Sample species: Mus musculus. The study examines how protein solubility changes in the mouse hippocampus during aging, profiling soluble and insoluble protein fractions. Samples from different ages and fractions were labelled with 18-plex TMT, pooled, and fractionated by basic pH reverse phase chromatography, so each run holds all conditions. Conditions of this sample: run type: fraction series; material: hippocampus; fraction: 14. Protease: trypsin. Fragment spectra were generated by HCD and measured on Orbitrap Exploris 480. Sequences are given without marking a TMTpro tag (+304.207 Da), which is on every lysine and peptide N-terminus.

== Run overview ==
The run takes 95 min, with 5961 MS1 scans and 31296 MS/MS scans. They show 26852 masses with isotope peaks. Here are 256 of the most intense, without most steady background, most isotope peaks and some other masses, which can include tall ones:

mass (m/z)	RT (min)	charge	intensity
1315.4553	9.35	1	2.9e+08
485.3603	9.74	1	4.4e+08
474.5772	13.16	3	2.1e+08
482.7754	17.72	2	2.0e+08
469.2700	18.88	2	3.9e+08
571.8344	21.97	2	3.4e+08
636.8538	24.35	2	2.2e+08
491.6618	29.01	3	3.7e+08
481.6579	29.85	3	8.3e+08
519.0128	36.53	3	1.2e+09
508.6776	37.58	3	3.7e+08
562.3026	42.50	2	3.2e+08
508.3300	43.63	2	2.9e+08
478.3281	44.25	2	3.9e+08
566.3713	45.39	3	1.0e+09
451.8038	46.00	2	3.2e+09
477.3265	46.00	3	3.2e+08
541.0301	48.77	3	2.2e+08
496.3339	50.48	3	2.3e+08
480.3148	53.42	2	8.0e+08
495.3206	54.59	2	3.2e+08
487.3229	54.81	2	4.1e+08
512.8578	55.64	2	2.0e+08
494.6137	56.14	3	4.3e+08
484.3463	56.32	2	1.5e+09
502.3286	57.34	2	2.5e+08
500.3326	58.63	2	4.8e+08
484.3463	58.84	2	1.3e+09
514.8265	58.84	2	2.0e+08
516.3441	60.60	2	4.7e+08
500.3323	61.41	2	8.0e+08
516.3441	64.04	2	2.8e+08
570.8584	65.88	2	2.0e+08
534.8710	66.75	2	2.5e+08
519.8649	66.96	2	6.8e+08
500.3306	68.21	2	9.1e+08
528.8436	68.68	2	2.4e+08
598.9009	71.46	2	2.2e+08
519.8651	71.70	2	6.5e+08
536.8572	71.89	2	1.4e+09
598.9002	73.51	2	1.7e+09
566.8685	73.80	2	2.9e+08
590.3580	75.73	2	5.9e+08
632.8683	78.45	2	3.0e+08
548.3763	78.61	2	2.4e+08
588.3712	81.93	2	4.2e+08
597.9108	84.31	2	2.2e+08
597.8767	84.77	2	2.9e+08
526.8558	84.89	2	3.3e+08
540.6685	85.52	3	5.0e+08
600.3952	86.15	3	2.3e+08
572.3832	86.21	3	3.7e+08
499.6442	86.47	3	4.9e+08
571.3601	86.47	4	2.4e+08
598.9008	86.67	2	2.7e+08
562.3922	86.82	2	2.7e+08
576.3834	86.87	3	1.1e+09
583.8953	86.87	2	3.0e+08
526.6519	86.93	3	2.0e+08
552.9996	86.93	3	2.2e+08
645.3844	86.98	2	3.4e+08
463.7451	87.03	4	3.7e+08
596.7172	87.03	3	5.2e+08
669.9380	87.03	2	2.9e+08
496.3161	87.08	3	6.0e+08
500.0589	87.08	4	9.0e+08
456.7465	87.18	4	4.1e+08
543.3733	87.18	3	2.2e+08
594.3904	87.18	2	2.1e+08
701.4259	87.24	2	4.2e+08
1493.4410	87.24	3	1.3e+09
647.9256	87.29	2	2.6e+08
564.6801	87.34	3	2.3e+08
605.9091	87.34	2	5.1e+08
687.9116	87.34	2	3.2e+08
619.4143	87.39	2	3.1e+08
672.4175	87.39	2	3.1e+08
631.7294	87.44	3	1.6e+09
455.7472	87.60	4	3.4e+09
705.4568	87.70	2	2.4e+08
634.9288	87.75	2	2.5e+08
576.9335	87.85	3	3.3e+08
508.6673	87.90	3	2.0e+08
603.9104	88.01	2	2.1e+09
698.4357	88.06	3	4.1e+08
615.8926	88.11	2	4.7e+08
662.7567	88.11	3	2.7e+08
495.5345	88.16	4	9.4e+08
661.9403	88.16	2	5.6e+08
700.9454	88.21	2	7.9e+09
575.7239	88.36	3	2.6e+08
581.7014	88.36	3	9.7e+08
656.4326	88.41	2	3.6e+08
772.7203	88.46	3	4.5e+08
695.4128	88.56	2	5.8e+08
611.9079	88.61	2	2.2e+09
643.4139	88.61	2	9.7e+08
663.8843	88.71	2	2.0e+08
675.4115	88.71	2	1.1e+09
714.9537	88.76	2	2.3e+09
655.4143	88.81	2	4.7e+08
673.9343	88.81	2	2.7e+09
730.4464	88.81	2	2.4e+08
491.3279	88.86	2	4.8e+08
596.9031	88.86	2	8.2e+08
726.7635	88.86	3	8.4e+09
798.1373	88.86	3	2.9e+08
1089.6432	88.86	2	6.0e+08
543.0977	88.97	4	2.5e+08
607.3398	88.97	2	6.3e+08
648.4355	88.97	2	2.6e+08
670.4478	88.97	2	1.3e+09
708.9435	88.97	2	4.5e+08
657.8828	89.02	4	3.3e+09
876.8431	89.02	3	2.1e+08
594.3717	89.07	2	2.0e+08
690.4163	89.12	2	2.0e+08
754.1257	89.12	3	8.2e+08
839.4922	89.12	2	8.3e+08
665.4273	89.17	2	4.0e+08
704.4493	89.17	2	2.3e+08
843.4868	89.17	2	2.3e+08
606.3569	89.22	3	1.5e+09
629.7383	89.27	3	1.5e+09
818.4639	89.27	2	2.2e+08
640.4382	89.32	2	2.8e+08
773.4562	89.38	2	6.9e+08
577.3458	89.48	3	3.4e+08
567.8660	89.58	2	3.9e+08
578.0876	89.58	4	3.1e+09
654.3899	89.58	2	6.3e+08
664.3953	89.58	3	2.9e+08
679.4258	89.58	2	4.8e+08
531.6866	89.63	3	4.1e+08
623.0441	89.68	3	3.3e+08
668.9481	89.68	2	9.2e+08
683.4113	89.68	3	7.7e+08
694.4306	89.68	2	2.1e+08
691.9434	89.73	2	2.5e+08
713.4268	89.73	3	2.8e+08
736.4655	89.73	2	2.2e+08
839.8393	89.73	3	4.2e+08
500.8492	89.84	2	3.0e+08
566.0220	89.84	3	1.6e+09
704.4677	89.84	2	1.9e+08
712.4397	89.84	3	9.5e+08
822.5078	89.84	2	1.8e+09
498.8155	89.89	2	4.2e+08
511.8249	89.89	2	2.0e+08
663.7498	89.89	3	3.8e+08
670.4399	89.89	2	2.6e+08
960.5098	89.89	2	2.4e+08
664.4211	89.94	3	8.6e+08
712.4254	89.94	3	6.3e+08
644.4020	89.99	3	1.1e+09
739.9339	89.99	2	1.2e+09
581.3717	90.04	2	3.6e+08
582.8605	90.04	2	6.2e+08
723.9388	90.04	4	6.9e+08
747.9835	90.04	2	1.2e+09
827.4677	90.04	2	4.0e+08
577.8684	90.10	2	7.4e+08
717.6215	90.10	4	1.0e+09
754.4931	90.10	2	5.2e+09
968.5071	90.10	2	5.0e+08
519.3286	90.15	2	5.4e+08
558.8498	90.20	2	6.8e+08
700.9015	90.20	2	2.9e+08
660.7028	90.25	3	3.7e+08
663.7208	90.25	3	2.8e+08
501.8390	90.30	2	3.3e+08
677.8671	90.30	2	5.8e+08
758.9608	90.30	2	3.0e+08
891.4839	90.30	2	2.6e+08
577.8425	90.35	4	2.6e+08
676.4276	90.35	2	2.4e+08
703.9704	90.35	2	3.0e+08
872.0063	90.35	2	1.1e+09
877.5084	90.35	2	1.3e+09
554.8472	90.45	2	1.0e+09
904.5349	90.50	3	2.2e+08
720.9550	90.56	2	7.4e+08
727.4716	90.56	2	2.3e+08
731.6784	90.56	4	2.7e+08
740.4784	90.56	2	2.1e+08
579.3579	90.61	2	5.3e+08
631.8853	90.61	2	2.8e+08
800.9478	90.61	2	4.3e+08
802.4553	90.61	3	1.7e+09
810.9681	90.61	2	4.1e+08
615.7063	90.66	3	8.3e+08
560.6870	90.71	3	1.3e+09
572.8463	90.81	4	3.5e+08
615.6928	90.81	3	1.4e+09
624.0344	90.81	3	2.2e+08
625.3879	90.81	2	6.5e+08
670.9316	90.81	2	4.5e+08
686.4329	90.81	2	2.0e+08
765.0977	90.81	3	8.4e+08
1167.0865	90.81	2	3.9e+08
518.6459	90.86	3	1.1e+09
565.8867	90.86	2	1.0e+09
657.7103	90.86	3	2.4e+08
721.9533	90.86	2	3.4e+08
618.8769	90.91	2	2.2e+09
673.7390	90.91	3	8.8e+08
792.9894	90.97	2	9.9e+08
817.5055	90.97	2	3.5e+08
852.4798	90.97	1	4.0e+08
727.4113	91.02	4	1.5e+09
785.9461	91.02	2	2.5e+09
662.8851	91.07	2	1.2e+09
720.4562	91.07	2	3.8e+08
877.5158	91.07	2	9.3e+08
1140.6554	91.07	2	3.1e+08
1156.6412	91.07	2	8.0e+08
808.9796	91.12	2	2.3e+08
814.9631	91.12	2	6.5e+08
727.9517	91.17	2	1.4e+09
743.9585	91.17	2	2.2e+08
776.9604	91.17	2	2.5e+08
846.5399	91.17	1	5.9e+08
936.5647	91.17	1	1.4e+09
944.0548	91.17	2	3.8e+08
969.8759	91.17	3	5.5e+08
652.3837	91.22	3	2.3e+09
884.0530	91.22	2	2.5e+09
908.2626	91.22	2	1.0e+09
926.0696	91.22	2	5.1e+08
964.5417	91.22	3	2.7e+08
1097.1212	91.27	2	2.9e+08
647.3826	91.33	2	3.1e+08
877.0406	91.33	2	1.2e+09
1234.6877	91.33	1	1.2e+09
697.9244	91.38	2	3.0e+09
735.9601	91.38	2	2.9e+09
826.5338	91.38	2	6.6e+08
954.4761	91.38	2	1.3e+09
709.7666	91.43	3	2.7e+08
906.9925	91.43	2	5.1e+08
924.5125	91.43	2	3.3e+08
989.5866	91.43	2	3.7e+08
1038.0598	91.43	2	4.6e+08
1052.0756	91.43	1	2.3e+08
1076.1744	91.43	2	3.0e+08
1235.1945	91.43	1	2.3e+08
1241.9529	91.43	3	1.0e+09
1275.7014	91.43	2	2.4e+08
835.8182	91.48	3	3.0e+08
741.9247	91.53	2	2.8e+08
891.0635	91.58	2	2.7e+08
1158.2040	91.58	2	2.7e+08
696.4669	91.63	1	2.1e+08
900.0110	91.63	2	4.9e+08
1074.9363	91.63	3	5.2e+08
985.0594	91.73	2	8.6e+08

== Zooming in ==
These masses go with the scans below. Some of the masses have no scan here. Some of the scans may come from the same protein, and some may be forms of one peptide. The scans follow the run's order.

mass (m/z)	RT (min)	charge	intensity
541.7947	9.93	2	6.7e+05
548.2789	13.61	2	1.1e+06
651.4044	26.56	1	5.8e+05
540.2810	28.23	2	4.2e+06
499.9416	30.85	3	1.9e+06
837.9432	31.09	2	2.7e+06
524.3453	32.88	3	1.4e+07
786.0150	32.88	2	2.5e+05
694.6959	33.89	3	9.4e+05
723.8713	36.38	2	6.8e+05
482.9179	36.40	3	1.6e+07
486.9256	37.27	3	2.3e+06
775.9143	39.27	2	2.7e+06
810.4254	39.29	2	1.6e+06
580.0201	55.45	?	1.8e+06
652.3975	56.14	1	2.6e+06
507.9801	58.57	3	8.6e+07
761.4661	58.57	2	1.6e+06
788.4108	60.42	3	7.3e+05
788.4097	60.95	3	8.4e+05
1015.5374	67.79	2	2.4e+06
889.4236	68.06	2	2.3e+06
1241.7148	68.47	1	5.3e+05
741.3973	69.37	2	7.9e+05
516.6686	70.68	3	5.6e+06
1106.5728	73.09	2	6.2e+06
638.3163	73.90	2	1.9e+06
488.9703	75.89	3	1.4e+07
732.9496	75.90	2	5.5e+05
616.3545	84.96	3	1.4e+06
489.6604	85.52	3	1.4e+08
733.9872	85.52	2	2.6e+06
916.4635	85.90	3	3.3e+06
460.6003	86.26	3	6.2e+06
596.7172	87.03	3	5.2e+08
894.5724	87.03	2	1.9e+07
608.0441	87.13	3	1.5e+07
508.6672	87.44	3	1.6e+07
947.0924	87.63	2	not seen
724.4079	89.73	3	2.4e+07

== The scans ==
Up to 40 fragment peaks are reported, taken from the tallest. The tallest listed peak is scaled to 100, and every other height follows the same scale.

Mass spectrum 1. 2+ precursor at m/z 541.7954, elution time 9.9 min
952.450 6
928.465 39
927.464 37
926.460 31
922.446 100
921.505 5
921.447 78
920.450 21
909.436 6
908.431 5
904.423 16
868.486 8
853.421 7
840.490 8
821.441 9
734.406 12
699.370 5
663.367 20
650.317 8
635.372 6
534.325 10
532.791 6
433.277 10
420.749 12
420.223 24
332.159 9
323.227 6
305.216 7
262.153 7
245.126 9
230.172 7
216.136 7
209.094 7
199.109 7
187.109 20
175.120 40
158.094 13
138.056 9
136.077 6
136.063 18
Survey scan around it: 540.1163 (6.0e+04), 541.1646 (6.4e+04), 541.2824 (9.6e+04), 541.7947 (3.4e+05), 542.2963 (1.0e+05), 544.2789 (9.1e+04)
Marked peaks:
y1-NH3	158.094
y1	175.120
y2-NH3	245.126
y2	262.153
tag ion	305.216
y3-NH3	332.159
y4	420.223
b1	433.277
precursor-H2O 2+	532.791
b2	534.325
a3	635.372
y6	650.317
b3	663.367
b4	734.406
b5	821.441
Peptide candidates:
  QTEASSR (confidence 99%)

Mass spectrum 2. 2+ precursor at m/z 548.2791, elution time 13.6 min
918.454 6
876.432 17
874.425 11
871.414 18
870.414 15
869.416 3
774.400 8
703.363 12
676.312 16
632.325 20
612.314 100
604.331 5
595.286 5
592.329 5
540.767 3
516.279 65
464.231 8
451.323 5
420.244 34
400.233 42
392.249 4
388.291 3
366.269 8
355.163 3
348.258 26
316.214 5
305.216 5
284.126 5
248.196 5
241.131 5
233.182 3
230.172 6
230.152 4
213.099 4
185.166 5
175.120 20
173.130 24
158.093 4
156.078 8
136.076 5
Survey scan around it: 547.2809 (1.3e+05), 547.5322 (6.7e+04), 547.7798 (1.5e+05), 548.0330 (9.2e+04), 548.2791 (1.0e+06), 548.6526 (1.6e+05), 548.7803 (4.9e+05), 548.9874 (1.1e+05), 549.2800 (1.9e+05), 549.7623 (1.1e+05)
Marked peaks:
y1-NH3	158.093
y1	175.120
internal PDA	284.126
tag ion	305.216
internal PDAA	355.163
a1	392.249
y4-CH4SO	400.233
b1	420.244
y4	464.231
precursor-CH4SO 2+	516.279
a3	604.331
y6-CH4SO	612.314
b3	632.325
y6	676.312
b4	703.363
b5	774.400
Peptide candidates:
  DPDAAM[Oxidation]R (confidence 98%)

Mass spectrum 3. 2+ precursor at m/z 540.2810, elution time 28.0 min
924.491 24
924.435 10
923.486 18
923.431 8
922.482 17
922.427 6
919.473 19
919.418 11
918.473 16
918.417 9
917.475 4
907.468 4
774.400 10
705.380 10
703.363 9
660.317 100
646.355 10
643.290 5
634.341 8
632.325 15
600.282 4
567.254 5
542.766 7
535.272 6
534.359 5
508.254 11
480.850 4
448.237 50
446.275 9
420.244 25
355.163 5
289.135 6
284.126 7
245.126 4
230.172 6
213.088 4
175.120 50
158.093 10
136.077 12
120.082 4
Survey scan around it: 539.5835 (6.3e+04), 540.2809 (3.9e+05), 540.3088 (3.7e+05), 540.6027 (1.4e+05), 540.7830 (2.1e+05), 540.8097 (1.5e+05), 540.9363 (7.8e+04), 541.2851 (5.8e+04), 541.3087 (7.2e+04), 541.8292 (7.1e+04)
Relative to scan 2, the neutral mass is about 16.00 Da lighter. The peaks in common include that scan's b1, b3, b4, b5 and y1. Shifted by that mass: that scan's y4 to 448.237, y6 to 660.317.
Marked peaks:
y1-NH3	158.093
y1	175.120
internal PD	213.088
internal PDA	284.126
y2-NH3	289.135
internal PDAA	355.163
b1	420.244
y4	448.237
b3	632.325
y6-NH3	643.290
y6	660.317
b4	703.363
b5	774.400
Peptide candidates:
  DPDAAMR (confidence 95%)

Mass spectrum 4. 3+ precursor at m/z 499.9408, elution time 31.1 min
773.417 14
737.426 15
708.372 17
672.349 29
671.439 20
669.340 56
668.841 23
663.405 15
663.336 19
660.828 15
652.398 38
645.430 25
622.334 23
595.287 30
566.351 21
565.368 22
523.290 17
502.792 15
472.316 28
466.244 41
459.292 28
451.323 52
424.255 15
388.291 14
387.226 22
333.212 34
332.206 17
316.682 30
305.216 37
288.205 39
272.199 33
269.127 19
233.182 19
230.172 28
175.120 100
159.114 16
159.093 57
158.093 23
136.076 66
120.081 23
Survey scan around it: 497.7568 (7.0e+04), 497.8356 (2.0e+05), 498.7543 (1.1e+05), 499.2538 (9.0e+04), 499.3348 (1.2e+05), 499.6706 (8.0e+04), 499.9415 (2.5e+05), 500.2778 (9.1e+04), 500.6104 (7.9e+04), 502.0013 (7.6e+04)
Marked peaks:
immonium Y	136.076
y1-NH3	158.093
y1	175.120
tag ion	305.216
y3	466.244
y4	595.287
y5	708.372
b4-NH3	773.417
Peptide candidates:
  EREALEYQR (confidence 95%)

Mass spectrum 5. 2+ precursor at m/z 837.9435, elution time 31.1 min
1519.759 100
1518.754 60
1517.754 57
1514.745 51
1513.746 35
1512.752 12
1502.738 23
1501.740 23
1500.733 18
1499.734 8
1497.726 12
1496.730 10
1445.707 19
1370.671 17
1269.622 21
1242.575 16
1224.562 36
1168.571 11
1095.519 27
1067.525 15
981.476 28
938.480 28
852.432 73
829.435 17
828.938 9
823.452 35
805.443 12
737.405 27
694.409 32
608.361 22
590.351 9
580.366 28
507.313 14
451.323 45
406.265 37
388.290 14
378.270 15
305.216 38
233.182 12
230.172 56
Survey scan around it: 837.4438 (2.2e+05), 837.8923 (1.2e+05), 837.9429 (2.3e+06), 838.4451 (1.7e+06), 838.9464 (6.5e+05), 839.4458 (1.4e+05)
Marked peaks:
tag ion	305.216
a1	378.270
b1	406.265
y1	451.323
b2	507.313
y2	580.366
b3-H2O	590.351
b3	608.361
y3	694.409
b4	737.405
y4-H2O	805.443
y4	823.452
precursor-H2O 2+	828.938
precursor-NH3 2+	829.435
b5	852.432
y5	938.480
b6	981.476
y6	1067.525
b7	1095.519
y7	1168.571
b8	1224.562
y8	1269.622
Peptide candidates:
  TTTEDENEK (confidence 99%)

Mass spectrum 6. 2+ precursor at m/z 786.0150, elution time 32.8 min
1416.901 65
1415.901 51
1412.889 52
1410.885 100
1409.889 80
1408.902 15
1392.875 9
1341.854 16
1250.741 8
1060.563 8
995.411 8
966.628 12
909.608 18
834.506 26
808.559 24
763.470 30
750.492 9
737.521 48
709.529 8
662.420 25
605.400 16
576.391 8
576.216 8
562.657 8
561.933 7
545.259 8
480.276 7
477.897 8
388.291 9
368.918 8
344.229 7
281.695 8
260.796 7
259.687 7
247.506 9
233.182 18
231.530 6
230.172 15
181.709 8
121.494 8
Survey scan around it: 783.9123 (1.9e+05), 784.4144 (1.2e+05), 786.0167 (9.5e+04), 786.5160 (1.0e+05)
Marked peaks:
y3	605.400
y4	662.420
a1	709.529
b1	737.521
y5	763.470
b2	808.559
y6	834.506
b3	909.608
b4	966.628
Peptide candidates:
  KATGPGK (confidence 90%)

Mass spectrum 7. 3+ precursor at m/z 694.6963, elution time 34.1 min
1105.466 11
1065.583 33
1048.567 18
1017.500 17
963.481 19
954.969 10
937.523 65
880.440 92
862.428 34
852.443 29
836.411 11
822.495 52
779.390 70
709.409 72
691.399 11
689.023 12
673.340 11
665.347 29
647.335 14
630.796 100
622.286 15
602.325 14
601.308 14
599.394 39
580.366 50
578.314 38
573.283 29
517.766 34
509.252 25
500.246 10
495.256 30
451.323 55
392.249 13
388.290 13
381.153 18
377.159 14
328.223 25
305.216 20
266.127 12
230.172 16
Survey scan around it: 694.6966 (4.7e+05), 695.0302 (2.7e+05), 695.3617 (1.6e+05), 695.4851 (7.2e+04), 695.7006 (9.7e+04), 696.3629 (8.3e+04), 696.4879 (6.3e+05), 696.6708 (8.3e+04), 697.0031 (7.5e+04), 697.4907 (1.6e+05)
Marked peaks:
internal HQ	266.127
tag ion	305.216
internal HQD	381.153
b1	392.249
y1	451.323
b7-H2O 2+	500.246
b7 2+	509.252
b8 2+	573.283
b3	578.314
y2	580.366
b9-NH3 2+	622.286
b9 2+	630.796
b4-H2O	647.335
b4	665.347
precursor-NH3 3+	689.023
y3-H2O	691.399
y3	709.409
b5	779.390
y4	822.495
a6	852.443
b6-H2O	862.428
b6	880.440
y5	937.523
b7	1017.500
y6	1065.583
Peptide candidates:
  SGESNTHQDIEEK (confidence 99%)

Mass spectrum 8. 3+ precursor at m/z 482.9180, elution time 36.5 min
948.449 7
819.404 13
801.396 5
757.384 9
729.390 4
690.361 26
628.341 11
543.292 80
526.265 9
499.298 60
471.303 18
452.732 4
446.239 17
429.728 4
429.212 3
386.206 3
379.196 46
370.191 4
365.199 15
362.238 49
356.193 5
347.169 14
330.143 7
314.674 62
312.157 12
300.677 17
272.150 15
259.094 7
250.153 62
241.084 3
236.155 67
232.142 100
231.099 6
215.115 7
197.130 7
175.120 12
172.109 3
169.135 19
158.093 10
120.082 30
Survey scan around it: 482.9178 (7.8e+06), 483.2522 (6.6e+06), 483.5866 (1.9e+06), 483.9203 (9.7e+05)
Marked peaks:
immonium F	120.082
y1-NH3	158.093
internal PV-CO	169.135
y1	175.120
internal PV	197.130
y2-NH3	215.115
internal EE-CO	231.099
y2	232.142
internal EE-H2O	241.084
b2 2+	250.153
internal EE	259.094
y5 2+	272.150
internal PVD	312.157
b3 2+	314.674
y3-NH3	330.143
y3	347.169
b1	362.238
b4-H2O 2+	370.191
b4 2+	379.196
y4-NH3	429.212
y4	446.239
b5 2+	452.732
a2	471.303
b2	499.298
y5-NH3	526.265
y5	543.292
b3	628.341
y6	690.361
a4	729.390
b4	757.384
y7-H2O	801.396
y7	819.404
y8	948.449
Peptide candidates:
  GHEEFPVDGR (confidence 99%)

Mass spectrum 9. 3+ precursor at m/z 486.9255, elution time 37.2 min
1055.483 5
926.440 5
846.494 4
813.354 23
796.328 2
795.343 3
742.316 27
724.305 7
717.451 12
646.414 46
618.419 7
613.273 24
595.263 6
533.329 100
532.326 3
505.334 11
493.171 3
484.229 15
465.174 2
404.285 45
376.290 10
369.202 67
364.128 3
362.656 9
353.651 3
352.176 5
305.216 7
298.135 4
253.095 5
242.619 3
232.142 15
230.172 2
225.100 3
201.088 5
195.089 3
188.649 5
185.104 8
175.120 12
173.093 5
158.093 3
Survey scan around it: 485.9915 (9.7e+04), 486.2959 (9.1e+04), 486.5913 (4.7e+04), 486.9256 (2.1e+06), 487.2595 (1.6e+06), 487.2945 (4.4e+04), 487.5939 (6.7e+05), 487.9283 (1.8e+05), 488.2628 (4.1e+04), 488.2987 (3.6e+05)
Marked peaks:
y1-NH3	158.093
internal AE-CO	173.093
y1	175.120
y3 2+	185.104
internal HG	195.089
internal AE	201.088
internal DH-CO	225.100
y2	232.142
y4 2+	242.619
internal DH	253.095
y5-H2O 2+	298.135
tag ion	305.216
y3-NH3	352.176
y6-H2O 2+	362.656
y3	369.202
a1	376.290
b1	404.285
y4	484.229
a2	505.334
b2	533.329
y5-H2O	595.263
y5	613.273
a3	618.419
b3	646.414
b4	717.451
y6-H2O	724.305
y6	742.316
y7-H2O	795.343
y7-NH3	796.328
y7	813.354
b5	846.494
y8	926.440
y9	1055.483
Peptide candidates:
  VELAEEDHGR (confidence 99%)

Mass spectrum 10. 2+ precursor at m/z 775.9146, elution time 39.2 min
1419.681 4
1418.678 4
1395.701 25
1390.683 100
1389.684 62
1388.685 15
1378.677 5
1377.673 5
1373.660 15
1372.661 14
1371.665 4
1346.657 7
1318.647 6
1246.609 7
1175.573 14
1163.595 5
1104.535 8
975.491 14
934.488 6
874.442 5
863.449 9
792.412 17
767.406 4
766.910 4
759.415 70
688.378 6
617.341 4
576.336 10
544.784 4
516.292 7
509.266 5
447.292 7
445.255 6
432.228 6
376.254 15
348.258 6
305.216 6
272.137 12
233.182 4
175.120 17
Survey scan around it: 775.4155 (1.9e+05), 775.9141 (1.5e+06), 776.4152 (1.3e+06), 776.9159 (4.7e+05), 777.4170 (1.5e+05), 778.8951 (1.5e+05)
Marked peaks:
y1	175.120
y2-NH3	272.137
tag ion	305.216
a1	348.258
b1	376.254
y4	445.255
b2	447.292
y5	516.292
b3	576.336
y6	617.341
y7	688.378
y8	759.415
precursor-H2O 2+	766.910
precursor-NH3 2+	767.406
b5	792.412
b6	863.449
y9	874.442
b7	934.488
y10	975.491
y11	1104.535
b10	1163.595
y12	1175.573
Peptide candidates:
  AAETDAATAGVNR (confidence 99%)

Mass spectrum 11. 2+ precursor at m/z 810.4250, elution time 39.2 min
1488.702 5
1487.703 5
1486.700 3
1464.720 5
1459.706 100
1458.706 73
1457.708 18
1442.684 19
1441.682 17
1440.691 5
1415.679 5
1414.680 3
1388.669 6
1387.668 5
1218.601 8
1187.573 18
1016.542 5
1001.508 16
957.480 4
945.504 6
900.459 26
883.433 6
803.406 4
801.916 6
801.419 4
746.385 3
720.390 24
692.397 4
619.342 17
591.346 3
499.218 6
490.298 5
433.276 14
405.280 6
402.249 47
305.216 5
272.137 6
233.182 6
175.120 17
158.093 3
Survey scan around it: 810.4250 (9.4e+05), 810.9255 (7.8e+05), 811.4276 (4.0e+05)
Marked peaks:
y1-NH3	158.093
y1	175.120
y2-NH3	272.137
tag ion	305.216
y3	402.249
a1	405.280
b1	433.276
b2	490.298
internal PGAASD	499.218
a3	591.346
b3	619.342
a4	692.397
b4	720.390
y7	746.385
precursor-H2O 2+	801.419
precursor-NH3 2+	801.916
y8	803.406
y9-NH3	883.433
y9	900.459
b7	945.504
y10	1001.508
b8	1016.542
y12	1187.573
b10	1218.601
Peptide candidates:
  QGETPGAASDLNR (confidence 99%)

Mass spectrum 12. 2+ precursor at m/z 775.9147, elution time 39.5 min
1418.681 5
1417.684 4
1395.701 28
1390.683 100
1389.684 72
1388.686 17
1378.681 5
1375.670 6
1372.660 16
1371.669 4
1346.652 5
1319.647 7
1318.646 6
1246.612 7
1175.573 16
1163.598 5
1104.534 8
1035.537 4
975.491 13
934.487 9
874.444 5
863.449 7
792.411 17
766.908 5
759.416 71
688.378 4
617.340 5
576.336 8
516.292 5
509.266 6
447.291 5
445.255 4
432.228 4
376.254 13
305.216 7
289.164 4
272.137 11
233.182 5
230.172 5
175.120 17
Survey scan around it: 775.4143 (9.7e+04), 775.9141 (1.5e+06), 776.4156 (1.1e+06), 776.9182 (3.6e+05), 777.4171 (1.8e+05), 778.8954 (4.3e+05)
Same precursor as scan 10 and at about the same time. Shared peaks include that scan's y5, y6, y7, y8, y9, y10, y11 and y12.
Marked peaks:
y1	175.120
y2-NH3	272.137
y2	289.164
tag ion	305.216
b1	376.254
y4	445.255
b2	447.291
y5	516.292
b3	576.336
y6	617.340
y7	688.378
y8	759.416
precursor-H2O 2+	766.908
b5	792.411
b6	863.449
y9	874.444
b7	934.487
y10	975.491
b8	1035.537
y11	1104.534
b10	1163.598
y12	1175.573
Peptide candidates:
  AAETDAATAGVNR (confidence 99%)

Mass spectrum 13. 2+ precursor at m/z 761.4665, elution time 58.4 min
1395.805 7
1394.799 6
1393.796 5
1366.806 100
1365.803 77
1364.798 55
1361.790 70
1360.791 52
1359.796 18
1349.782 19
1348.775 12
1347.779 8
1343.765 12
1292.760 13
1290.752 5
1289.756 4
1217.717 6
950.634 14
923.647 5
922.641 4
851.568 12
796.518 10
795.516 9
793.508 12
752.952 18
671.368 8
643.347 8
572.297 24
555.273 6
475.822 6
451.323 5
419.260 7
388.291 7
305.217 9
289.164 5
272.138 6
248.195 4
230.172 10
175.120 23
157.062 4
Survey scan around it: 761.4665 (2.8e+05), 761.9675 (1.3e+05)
Marked peaks:
y1	175.120
y2-NH3	272.138
y2	289.164
tag ion	305.217
b1	419.260
y4-NH3	555.273
y4	572.297
y5	671.368
precursor-NH3 2+	752.952
b2	851.568
a3	922.641
b3	950.634
Peptide candidates:
  NKVPWNR (confidence 98%)

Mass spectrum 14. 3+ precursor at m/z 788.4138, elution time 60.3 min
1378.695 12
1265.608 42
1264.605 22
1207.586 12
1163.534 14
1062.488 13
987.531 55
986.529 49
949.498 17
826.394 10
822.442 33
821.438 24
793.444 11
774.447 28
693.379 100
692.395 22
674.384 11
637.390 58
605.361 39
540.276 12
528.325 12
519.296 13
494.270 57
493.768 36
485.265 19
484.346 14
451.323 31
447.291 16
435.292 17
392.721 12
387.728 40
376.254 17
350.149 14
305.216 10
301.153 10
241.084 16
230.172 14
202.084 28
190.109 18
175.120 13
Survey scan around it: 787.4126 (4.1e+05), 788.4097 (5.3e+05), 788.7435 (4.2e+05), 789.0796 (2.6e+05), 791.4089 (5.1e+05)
Marked peaks:
tag ion	305.216
internal PDH	350.149
b1	376.254
y4 2+	387.728
b2	447.291
y1	451.323
y6 2+	493.768
b4	605.361
y3	637.390
b5-H2O	674.384
b5	692.395
y4	774.447
a6	793.444
b6	821.438
b7	949.498
y6	986.529
y6 13C	987.531
b9	1207.586
b10	1264.605
Peptide candidates:
  AAGTSEQEEGIPDHGEK (confidence 90%)

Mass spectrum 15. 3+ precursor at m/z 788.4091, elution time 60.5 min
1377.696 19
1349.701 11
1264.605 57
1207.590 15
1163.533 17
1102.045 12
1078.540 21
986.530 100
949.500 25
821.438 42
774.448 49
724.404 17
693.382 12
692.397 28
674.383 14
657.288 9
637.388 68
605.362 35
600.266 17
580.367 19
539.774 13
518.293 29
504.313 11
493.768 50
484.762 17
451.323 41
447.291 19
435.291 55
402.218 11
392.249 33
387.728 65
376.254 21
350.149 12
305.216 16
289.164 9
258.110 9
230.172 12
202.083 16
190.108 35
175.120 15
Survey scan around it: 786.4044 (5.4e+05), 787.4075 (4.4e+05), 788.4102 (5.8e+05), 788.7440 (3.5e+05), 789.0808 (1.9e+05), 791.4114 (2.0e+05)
Same precursor as scan 14 and at about the same time. Recurring here: that scan's b9, b10, y1, y3, y4, y4 2+, y6 and y6 2+.
Marked peaks:
internal EQ	258.110
tag ion	305.216
internal PDH	350.149
b1	376.254
y4 2+	387.728
b2	447.291
y1	451.323
y6-H2O 2+	484.762
y6 2+	493.768
b3	504.313
y2	580.367
b4	605.362
y3	637.388
b5-H2O	674.383
b5	692.397
y4	774.448
b6	821.438
b7	949.500
y6	986.530
b8	1078.540
b9	1207.590
b10	1264.605
a11	1349.701
b11	1377.696
Peptide candidates:
  AAGTSEQEEGIPDHGEK (confidence 99%)

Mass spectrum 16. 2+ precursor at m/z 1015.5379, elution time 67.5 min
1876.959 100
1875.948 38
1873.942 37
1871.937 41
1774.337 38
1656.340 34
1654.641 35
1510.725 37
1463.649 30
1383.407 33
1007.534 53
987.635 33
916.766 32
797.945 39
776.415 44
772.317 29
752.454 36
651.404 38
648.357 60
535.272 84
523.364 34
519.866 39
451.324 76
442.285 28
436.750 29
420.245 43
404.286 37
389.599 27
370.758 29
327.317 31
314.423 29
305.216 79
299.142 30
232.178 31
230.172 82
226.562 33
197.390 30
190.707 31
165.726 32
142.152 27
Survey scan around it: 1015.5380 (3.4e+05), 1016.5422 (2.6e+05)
Marked peaks:
tag ion	305.216
b1	420.245
y1	451.324
b2	535.272
b3	648.357
y3	651.404
y4	752.454
b4	776.415
Peptide candidates:
  DDLQGTQSETEAK (confidence 99%)

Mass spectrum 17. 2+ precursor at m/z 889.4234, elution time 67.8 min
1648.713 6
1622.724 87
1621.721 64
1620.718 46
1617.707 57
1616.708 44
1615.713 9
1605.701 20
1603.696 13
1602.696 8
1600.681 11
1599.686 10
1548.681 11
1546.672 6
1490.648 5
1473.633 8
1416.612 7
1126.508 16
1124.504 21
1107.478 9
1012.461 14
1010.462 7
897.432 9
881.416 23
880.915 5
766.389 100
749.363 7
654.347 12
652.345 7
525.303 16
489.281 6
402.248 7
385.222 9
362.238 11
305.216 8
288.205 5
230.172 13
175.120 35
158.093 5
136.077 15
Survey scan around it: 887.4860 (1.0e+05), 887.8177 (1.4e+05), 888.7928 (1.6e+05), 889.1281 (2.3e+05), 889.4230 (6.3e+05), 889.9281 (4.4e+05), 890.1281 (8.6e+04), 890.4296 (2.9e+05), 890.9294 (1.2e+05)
Marked peaks:
immonium Y	136.077
y1-NH3	158.093
y1	175.120
y2	288.205
tag ion	305.216
b1	362.238
y3-NH3	385.222
y3	402.248
y4	489.281
b2	525.303
y5	652.345
b3	654.347
y6-NH3	749.363
y6	766.389
precursor-NH3 2+	880.915
y7	881.416
b5	897.432
y8	1010.462
b6	1012.461
y9-NH3	1107.478
y9	1124.504
b7	1126.508
y11	1416.612
b10	1490.648
Peptide candidates:
  GYENEDNYSNIR (confidence 99%)

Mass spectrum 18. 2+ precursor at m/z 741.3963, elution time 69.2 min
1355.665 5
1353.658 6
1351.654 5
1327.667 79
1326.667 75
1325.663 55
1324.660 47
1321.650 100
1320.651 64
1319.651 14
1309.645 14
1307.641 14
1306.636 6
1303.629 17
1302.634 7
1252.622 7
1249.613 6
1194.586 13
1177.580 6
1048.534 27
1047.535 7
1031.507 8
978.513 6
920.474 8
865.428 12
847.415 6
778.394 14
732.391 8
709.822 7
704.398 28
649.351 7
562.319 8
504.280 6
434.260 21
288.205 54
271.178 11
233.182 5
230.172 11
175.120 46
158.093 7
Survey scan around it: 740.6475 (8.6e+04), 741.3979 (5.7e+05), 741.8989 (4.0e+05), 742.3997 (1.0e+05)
Marked peaks:
y1-NH3	158.093
y1	175.120
y2-NH3	271.178
y2	288.205
b1	434.260
y4	504.280
b2	562.319
b3	649.351
y6	704.398
precursor-H2O 2+	732.391
b4	778.394
b5-H2O	847.415
b5	865.428
y8	920.474
b6	978.513
y9-NH3	1031.507
b7-H2O	1047.535
y9	1048.534
b8	1194.586
Peptide candidates:
  EQSESLSELR (confidence 99%)

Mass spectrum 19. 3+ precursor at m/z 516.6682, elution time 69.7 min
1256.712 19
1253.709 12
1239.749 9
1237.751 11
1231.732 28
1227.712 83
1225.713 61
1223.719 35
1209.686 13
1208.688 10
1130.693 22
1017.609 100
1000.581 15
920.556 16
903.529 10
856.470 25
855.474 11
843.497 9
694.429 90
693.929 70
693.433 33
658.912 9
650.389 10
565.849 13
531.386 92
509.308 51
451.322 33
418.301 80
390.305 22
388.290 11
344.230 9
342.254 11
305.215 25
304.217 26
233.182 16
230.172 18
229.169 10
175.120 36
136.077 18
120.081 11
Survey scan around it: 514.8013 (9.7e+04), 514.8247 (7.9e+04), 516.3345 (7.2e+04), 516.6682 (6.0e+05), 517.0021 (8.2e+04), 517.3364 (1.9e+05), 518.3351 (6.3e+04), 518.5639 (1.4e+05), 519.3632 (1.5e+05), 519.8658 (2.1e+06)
Marked peaks:
y1	175.120
y2 2+	304.217
tag ion	305.215
a1	390.305
b1	418.301
y6 2+	509.308
b2	531.386
y7 2+	565.849
internal PPSEK	843.497
y5-NH3	903.529
y5	920.556
y6-NH3	1000.581
y6	1017.609
y7	1130.693
Peptide candidates:
  LLPPSEKR (confidence 98%)

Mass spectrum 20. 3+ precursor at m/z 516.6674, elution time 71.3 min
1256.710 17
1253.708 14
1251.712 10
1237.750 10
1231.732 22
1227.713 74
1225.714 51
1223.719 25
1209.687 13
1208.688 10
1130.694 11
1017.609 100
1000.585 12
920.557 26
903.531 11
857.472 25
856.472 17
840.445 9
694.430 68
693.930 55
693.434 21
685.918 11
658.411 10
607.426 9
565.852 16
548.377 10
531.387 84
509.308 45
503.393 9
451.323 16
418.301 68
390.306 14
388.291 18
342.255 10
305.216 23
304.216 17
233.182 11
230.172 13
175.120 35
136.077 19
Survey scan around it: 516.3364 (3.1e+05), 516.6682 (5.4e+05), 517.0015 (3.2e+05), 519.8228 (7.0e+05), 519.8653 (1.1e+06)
The same precursor as scan 19, but 2 min later. The peaks in common include scan 19's b2, y1, y2 2+, y5, y6, y6 2+, y7 and y7 2+.
Marked peaks:
y1	175.120
y2 2+	304.216
tag ion	305.216
a1	390.306
b1	418.301
a2	503.393
y6 2+	509.308
b2	531.387
y7 2+	565.852
y2	607.426
y5-NH3	903.531
y5	920.557
y6-NH3	1000.585
y6	1017.609
y7	1130.694
Peptide candidates:
  LLPPSEKR (confidence 95%)

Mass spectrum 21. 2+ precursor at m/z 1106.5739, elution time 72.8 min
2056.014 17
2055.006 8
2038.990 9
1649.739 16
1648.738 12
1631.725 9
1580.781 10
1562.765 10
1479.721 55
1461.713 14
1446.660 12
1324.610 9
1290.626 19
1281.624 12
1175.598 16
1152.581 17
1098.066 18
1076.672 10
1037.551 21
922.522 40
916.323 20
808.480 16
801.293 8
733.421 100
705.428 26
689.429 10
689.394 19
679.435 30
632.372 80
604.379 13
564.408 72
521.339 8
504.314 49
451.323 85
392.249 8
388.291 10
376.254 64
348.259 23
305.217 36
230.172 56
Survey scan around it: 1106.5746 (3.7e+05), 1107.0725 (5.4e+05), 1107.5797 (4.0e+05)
Marked peaks:
tag ion	305.217
a1	348.259
b1	376.254
y1	451.323
b2	504.314
y2	564.408
a3	604.379
b3	632.372
y3	679.435
a4	705.428
b4	733.421
y4	808.480
y5	922.522
y6	1037.551
precursor-NH3 2+	1098.066
y7	1152.581
b8	1175.598
y8	1281.624
b9	1290.626
y10-H2O	1461.713
y10	1479.721
y11-H2O	1562.765
y11	1580.781
b12-NH3	1631.725
b12	1648.738
b12 13C	1649.739
Peptide candidates:
  AQQTPTEDDNEDLK (confidence 99%)

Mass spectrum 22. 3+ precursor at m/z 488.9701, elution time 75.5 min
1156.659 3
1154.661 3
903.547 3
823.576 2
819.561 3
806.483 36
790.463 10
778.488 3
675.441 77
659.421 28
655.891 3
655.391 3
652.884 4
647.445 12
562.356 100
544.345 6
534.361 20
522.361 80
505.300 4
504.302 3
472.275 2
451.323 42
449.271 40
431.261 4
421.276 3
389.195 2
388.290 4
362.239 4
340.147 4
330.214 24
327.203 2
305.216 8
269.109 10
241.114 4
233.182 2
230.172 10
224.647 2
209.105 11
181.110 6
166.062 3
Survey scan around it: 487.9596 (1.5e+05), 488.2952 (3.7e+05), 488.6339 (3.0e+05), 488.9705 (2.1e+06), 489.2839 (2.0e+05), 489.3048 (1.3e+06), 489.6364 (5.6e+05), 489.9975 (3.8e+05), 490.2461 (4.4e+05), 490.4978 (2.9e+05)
Marked peaks:
internal HA-CO	181.110
internal HA	209.105
internal MH-CO	241.114
internal MH	269.109
tag ion	305.216
y3 2+	330.214
internal MHA	340.147
b1	362.239
a2	421.276
b2-H2O	431.261
b2	449.271
y1	451.323
b6 2+	472.275
y2	522.361
a3	534.361
b3-H2O	544.345
b3	562.356
a4	647.445
y3	659.421
b4	675.441
a5	778.488
y4	790.463
b5	806.483
y5	903.547
Peptide candidates:
  GSLIMHAK (confidence 99%)

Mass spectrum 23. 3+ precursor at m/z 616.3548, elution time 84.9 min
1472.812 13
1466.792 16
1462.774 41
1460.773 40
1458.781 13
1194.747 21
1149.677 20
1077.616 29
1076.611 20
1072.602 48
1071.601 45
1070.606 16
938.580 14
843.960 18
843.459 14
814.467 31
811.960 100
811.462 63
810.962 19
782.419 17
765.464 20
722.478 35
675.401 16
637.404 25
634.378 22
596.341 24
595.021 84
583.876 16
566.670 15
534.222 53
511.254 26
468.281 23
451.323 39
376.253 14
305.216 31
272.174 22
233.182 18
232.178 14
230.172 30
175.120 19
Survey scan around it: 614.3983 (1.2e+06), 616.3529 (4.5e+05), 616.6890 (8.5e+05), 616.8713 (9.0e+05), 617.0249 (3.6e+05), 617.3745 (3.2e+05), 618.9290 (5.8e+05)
Marked peaks:
y1	175.120
y2	272.174
tag ion	305.216
precursor-CH4SO 3+	595.021
b3	634.378
y5	938.580
y7-CH4SO	1149.677
Peptide candidates:
  ESLM[Oxidation]QFSKPR (confidence 90%)

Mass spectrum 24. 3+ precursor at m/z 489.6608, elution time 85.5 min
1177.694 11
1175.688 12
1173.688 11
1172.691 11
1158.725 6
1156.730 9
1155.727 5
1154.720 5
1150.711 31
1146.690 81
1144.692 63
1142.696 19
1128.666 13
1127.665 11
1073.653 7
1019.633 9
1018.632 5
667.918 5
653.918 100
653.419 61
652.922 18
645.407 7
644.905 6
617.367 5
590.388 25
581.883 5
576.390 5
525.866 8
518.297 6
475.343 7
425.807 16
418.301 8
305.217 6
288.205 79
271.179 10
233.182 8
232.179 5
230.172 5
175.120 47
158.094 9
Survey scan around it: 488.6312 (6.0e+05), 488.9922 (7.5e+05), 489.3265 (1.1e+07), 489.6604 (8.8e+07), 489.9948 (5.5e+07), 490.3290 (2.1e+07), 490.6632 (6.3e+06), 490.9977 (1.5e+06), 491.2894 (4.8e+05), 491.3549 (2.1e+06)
Marked peaks:
y1-NH3	158.094
y1	175.120
y2-NH3	271.179
y2	288.205
tag ion	305.217
b1	418.301
b2 2+	425.807
b3 2+	475.343
y4	518.297
b4 2+	525.866
b5 2+	590.388
y5	617.367
Peptide candidates:
  LKVTELR (confidence 85%)
  IKVTELR (confidence 15%)
These differ only by I and L, which have the same mass.

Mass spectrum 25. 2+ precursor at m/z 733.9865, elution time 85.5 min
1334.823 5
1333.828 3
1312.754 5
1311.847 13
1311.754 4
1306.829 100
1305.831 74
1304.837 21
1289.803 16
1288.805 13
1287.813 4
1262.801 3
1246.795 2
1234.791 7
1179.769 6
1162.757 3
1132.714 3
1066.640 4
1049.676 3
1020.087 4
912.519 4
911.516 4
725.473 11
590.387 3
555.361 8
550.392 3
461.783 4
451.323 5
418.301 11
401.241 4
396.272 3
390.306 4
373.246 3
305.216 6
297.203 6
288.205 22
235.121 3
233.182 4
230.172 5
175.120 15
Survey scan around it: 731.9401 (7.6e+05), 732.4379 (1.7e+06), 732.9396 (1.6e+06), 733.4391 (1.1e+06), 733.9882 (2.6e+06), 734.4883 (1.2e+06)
Marked peaks:
y1	175.120
y2	288.205
tag ion	305.216
a1	390.306
b1	418.301
b5 2+	590.387
precursor-NH3 2+	725.473
y6	1049.676
b5	1179.769
Peptide candidates:
  LKVTELR (confidence 35%)
  IKTVELR (confidence 35%)
  IKTIDLR (confidence 5%)
  IKVTELR (confidence 5%)

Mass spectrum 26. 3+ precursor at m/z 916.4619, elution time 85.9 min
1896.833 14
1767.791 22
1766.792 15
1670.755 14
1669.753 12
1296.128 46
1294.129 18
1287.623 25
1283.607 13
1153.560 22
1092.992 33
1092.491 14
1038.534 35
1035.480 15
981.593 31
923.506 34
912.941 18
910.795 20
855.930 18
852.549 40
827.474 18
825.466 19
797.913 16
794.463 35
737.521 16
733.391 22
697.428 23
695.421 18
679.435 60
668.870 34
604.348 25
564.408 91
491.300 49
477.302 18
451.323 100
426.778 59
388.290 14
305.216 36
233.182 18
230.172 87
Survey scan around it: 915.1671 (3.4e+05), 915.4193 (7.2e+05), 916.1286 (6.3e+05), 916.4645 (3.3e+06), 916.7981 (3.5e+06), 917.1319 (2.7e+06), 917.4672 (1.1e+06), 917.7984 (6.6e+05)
Marked peaks:
tag ion	305.216
b2 2+	426.778
y1	451.323
b3 2+	491.300
y2	564.408
b5 2+	604.348
b6 2+	668.870
y3	679.435
b7 2+	733.391
b1	737.521
y4	794.463
b8 2+	797.913
b2	852.549
precursor-NH3 3+	910.795
b10 2+	912.941
y5	923.506
b3	981.593
y6	1038.534
b13 2+	1092.491
b13 2+ 13C	1092.992
y7	1153.560
y12	1766.792
y12 13C	1767.791
Peptide candidates:
  KDEPEEEEDDEDDLK (confidence 99%)

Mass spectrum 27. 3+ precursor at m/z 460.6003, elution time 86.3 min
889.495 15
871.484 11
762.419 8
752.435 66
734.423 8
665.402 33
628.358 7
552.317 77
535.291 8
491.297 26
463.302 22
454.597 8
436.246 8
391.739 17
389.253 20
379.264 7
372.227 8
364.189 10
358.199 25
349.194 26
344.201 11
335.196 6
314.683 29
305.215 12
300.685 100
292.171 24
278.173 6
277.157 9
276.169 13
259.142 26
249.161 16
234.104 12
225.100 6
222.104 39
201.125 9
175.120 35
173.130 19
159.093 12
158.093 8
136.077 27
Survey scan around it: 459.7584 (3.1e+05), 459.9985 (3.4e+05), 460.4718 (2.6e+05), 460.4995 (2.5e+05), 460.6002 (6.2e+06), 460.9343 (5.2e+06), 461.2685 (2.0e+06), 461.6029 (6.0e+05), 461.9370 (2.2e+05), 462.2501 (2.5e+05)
Marked peaks:
immonium Y	136.077
y1-NH3	158.093
immonium W	159.093
internal SI-CO	173.130
y1	175.120
internal SI	201.125
internal HS	225.100
internal IY-CO	249.161
y2-NH3	259.142
y2	276.169
internal IY	277.157
tag ion	305.215
b2 2+	314.683
b3-H2O 2+	349.194
b3 2+	358.199
internal SIY	364.189
y3-NH3	372.227
y3	389.253
y7-H2O 2+	436.246
precursor-H2O 3+	454.597
a1	463.302
b1	491.297
y4-NH3	535.291
y4	552.317
b2	628.358
y5	665.402
y6-H2O	734.423
y6	752.435
y7-H2O	871.484
y7	889.495
Peptide candidates:
  WHSIYITR (confidence 99%)

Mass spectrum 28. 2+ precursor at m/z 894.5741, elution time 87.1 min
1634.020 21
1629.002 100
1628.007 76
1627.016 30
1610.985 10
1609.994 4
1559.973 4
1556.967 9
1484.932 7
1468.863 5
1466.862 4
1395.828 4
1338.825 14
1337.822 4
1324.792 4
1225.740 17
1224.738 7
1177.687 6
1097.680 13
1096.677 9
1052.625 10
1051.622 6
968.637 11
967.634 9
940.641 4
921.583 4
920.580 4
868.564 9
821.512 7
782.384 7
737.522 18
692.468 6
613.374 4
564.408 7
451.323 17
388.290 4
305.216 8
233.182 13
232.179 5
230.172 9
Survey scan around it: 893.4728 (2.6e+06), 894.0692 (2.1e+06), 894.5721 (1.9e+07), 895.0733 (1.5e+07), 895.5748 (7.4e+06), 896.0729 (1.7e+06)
Marked peaks:
tag ion	305.216
y1	451.323
y2	564.408
y3	692.468
b1	737.522
y4	821.512
b2	868.564
y5	920.580
y5 13C	921.583
b3	967.634
b3 13C	968.637
y6	1051.622
b4	1096.677
b5	1224.738
b6	1337.822
Peptide candidates:
  KMVEQLK (confidence 99%)

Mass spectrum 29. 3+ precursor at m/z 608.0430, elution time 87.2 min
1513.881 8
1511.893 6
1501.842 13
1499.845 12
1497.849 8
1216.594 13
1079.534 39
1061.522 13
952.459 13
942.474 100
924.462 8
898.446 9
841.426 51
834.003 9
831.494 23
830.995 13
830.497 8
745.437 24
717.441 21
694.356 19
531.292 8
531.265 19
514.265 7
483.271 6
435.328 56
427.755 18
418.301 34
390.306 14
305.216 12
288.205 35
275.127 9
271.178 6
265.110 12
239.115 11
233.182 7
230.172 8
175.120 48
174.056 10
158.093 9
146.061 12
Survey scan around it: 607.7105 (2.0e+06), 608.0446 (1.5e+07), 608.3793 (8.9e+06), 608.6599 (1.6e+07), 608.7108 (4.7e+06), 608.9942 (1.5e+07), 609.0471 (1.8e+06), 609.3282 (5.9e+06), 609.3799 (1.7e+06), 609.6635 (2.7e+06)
Marked peaks:
y1-NH3	158.093
y1	175.120
tag ion	305.216
a1	390.306
b1	418.301
b7 2+	717.441
Peptide candidates:
  LILKNENVDR (confidence 90%)

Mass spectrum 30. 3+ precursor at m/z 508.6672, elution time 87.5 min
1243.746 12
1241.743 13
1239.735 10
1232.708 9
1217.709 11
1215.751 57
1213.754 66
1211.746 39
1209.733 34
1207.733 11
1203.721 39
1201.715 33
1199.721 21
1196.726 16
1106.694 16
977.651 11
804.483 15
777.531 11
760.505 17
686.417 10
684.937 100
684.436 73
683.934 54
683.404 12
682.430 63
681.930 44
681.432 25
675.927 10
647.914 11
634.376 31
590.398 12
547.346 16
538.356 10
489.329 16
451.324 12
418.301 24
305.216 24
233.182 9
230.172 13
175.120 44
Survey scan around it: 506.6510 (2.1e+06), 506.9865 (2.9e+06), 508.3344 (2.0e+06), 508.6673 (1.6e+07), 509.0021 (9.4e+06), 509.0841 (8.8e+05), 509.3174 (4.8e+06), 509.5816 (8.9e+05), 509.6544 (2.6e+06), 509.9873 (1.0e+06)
Marked peaks:
y1	175.120
tag ion	305.216
b1	418.301
y6 2+	489.329
b2	547.346
y2-NH3	590.398
b3	634.376
y4-NH3	760.505
y4	777.531
b5	804.483
y6	977.651
y7	1106.694
Peptide candidates:
  IESIGLKR (confidence 99%)

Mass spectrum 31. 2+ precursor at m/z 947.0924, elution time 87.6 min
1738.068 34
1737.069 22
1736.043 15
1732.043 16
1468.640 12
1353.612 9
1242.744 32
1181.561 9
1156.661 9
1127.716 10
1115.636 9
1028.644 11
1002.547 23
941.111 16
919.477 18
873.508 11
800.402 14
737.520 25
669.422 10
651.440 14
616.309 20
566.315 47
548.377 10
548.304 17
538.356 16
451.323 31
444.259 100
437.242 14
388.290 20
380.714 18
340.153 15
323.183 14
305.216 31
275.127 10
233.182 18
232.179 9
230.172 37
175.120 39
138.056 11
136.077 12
Marked peaks:
immonium Y	136.077
tag ion	305.216
y1	451.323
y2	538.356
y3	651.440
b1	737.520
b3	1028.644
b4	1127.716
y7	1156.661
b5	1242.744
Peptide candidates:
  KYQVDLSK (confidence 99%)

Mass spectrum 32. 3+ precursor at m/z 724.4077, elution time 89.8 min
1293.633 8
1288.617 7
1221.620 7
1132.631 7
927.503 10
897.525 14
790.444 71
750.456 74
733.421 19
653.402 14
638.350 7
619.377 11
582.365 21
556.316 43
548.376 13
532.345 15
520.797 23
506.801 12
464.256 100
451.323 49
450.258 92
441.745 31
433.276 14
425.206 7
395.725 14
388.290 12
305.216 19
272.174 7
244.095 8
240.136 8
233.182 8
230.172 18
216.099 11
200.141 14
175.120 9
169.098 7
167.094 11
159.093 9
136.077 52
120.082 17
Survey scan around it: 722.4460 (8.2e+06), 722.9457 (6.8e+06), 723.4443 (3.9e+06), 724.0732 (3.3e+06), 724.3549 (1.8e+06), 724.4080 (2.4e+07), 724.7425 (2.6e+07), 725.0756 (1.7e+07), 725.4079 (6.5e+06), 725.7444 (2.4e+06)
Marked peaks:
immonium F	120.082
immonium Y	136.077
internal PA	169.098
tag ion	305.216
b1	433.276
y1	451.323
b6 2+	464.256
b7 2+	520.797
b2	532.345
b8 2+	556.316
y2	582.365
b3	619.377
y3	653.402
b4	733.421
y4	750.456
b5	790.444
y5	897.525
b6	927.503
Peptide candidates:
  QVSNGHIAYFPAMK (confidence 99%)

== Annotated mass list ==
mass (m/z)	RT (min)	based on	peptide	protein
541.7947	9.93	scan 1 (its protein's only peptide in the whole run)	QTEASSR	Tro (rests on one peptide)
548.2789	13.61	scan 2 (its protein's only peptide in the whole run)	DPDAAM[Oxidation]R	Srgap3 (rests on one peptide)
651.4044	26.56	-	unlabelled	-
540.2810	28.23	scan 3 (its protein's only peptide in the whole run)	DPDAAMR	Srgap3 (rests on one peptide)
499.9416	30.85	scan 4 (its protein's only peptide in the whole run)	EREALEYQR	Smarcc2 (rests on one peptide)
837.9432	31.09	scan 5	TTTEDENEK	Mtcl3
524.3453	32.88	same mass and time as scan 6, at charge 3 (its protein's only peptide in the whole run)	KATGPGK	Rpl14 (rests on one peptide)
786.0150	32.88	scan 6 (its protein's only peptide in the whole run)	KATGPGK	Rpl14 (rests on one peptide)
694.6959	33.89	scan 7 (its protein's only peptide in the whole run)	SGESNTHQDIEEK	Clpx (rests on one peptide)
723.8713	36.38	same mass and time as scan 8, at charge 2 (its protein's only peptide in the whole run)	GHEEFPVDGR	Ylpm1 (rests on one peptide)
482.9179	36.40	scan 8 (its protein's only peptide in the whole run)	GHEEFPVDGR	Ylpm1 (rests on one peptide)
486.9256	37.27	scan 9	VELAEEDHGR	Wnk2
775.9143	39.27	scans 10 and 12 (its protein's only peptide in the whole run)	AAETDAATAGVNR	Rftn1 (rests on one peptide)
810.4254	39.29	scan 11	QGETPGAASDLNR	Lama1
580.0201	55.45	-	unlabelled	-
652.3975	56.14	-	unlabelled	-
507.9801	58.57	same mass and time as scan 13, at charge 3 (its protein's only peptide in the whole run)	NKVPWNR	Mapk1 (rests on one peptide)
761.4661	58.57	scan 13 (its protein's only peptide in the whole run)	NKVPWNR	Mapk1 (rests on one peptide)
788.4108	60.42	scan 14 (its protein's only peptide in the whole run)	AAGTSEQEEGIPDHGEK	Dcdc2 (rests on one peptide)
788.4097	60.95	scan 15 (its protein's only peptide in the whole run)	AAGTSEQEEGIPDHGEK	Dcdc2 (rests on one peptide)
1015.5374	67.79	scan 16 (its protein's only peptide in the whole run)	DDLQGTQSETEAK	Slmap (rests on one peptide)
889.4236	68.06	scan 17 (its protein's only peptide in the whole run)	GYENEDNYSNIR	Mtmr6 (rests on one peptide)
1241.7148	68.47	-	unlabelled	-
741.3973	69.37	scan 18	EQSESLSELR	Mtcl3
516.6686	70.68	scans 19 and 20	LLPPSEKR	Hnrnpul2
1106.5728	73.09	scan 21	AQQTPTEDDNEDLK	Mtcl3
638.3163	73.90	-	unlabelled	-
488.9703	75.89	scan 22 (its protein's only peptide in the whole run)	GSLIMHAK	Ptk2b (rests on one peptide)
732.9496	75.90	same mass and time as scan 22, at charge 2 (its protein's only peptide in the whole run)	GSLIMHAK	Ptk2b (rests on one peptide)
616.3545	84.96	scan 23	ESLM[Oxidation]QFSKPR	Upf1
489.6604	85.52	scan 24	LKVTELR	Hnrnpul2 (or a close relative)
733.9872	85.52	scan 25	LKVTELR (only a guess)	Hnrnpul2 (or a close relative), if the peptide is right
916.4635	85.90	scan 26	KDEPEEEEDDEDDLK	Wnk2
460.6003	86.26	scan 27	WHSIYITR	Lama1
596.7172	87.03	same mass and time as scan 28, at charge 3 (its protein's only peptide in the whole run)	KMVEQLK	Gng3 (rests on one peptide)
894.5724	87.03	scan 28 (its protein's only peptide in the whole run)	KMVEQLK	Gng3 (rests on one peptide)
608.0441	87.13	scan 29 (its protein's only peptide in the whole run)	LILKNENVDR	Atad1 (rests on one peptide)
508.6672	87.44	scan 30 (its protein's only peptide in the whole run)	IESIGLKR	Praf2 (rests on one peptide)
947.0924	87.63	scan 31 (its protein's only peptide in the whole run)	KYQVDLSK	Atp1a2 (rests on one peptide)
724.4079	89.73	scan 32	QVSNGHIAYFPAMK	Nckap1

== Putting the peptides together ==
- Scans 5, 18 and 21: 3 peptides of Microtubule cross-linking factor 3 (Mtcl3, Q6NZL0). These scans cover residues 461-469, 511-524 and 635-644 of its 945 residues.
- Scans 9 and 26: 2 peptides of Serine/threonine-protein kinase WNK2 (Wnk2, Q3UH66). These scans cover residues 170-184 and 461-470 of its 2149 residues.
- Scans 11 and 27: 2 peptides of Laminin subunit alpha-1 (Lama1, P19137). These scans cover residues 2208-2215 and 2423-2435 of its 3083 residues.
- Scans 19, 20 and 24: 2 peptides of Heterogeneous nuclear ribonucleoprotein U-like protein 2 (Hnrnpul2, Q00PI9). These scans cover residues 6-12 and 630-637 of its 745 residues. 1 of the peptides could also come from a close relative. Scan 25 may belong here too.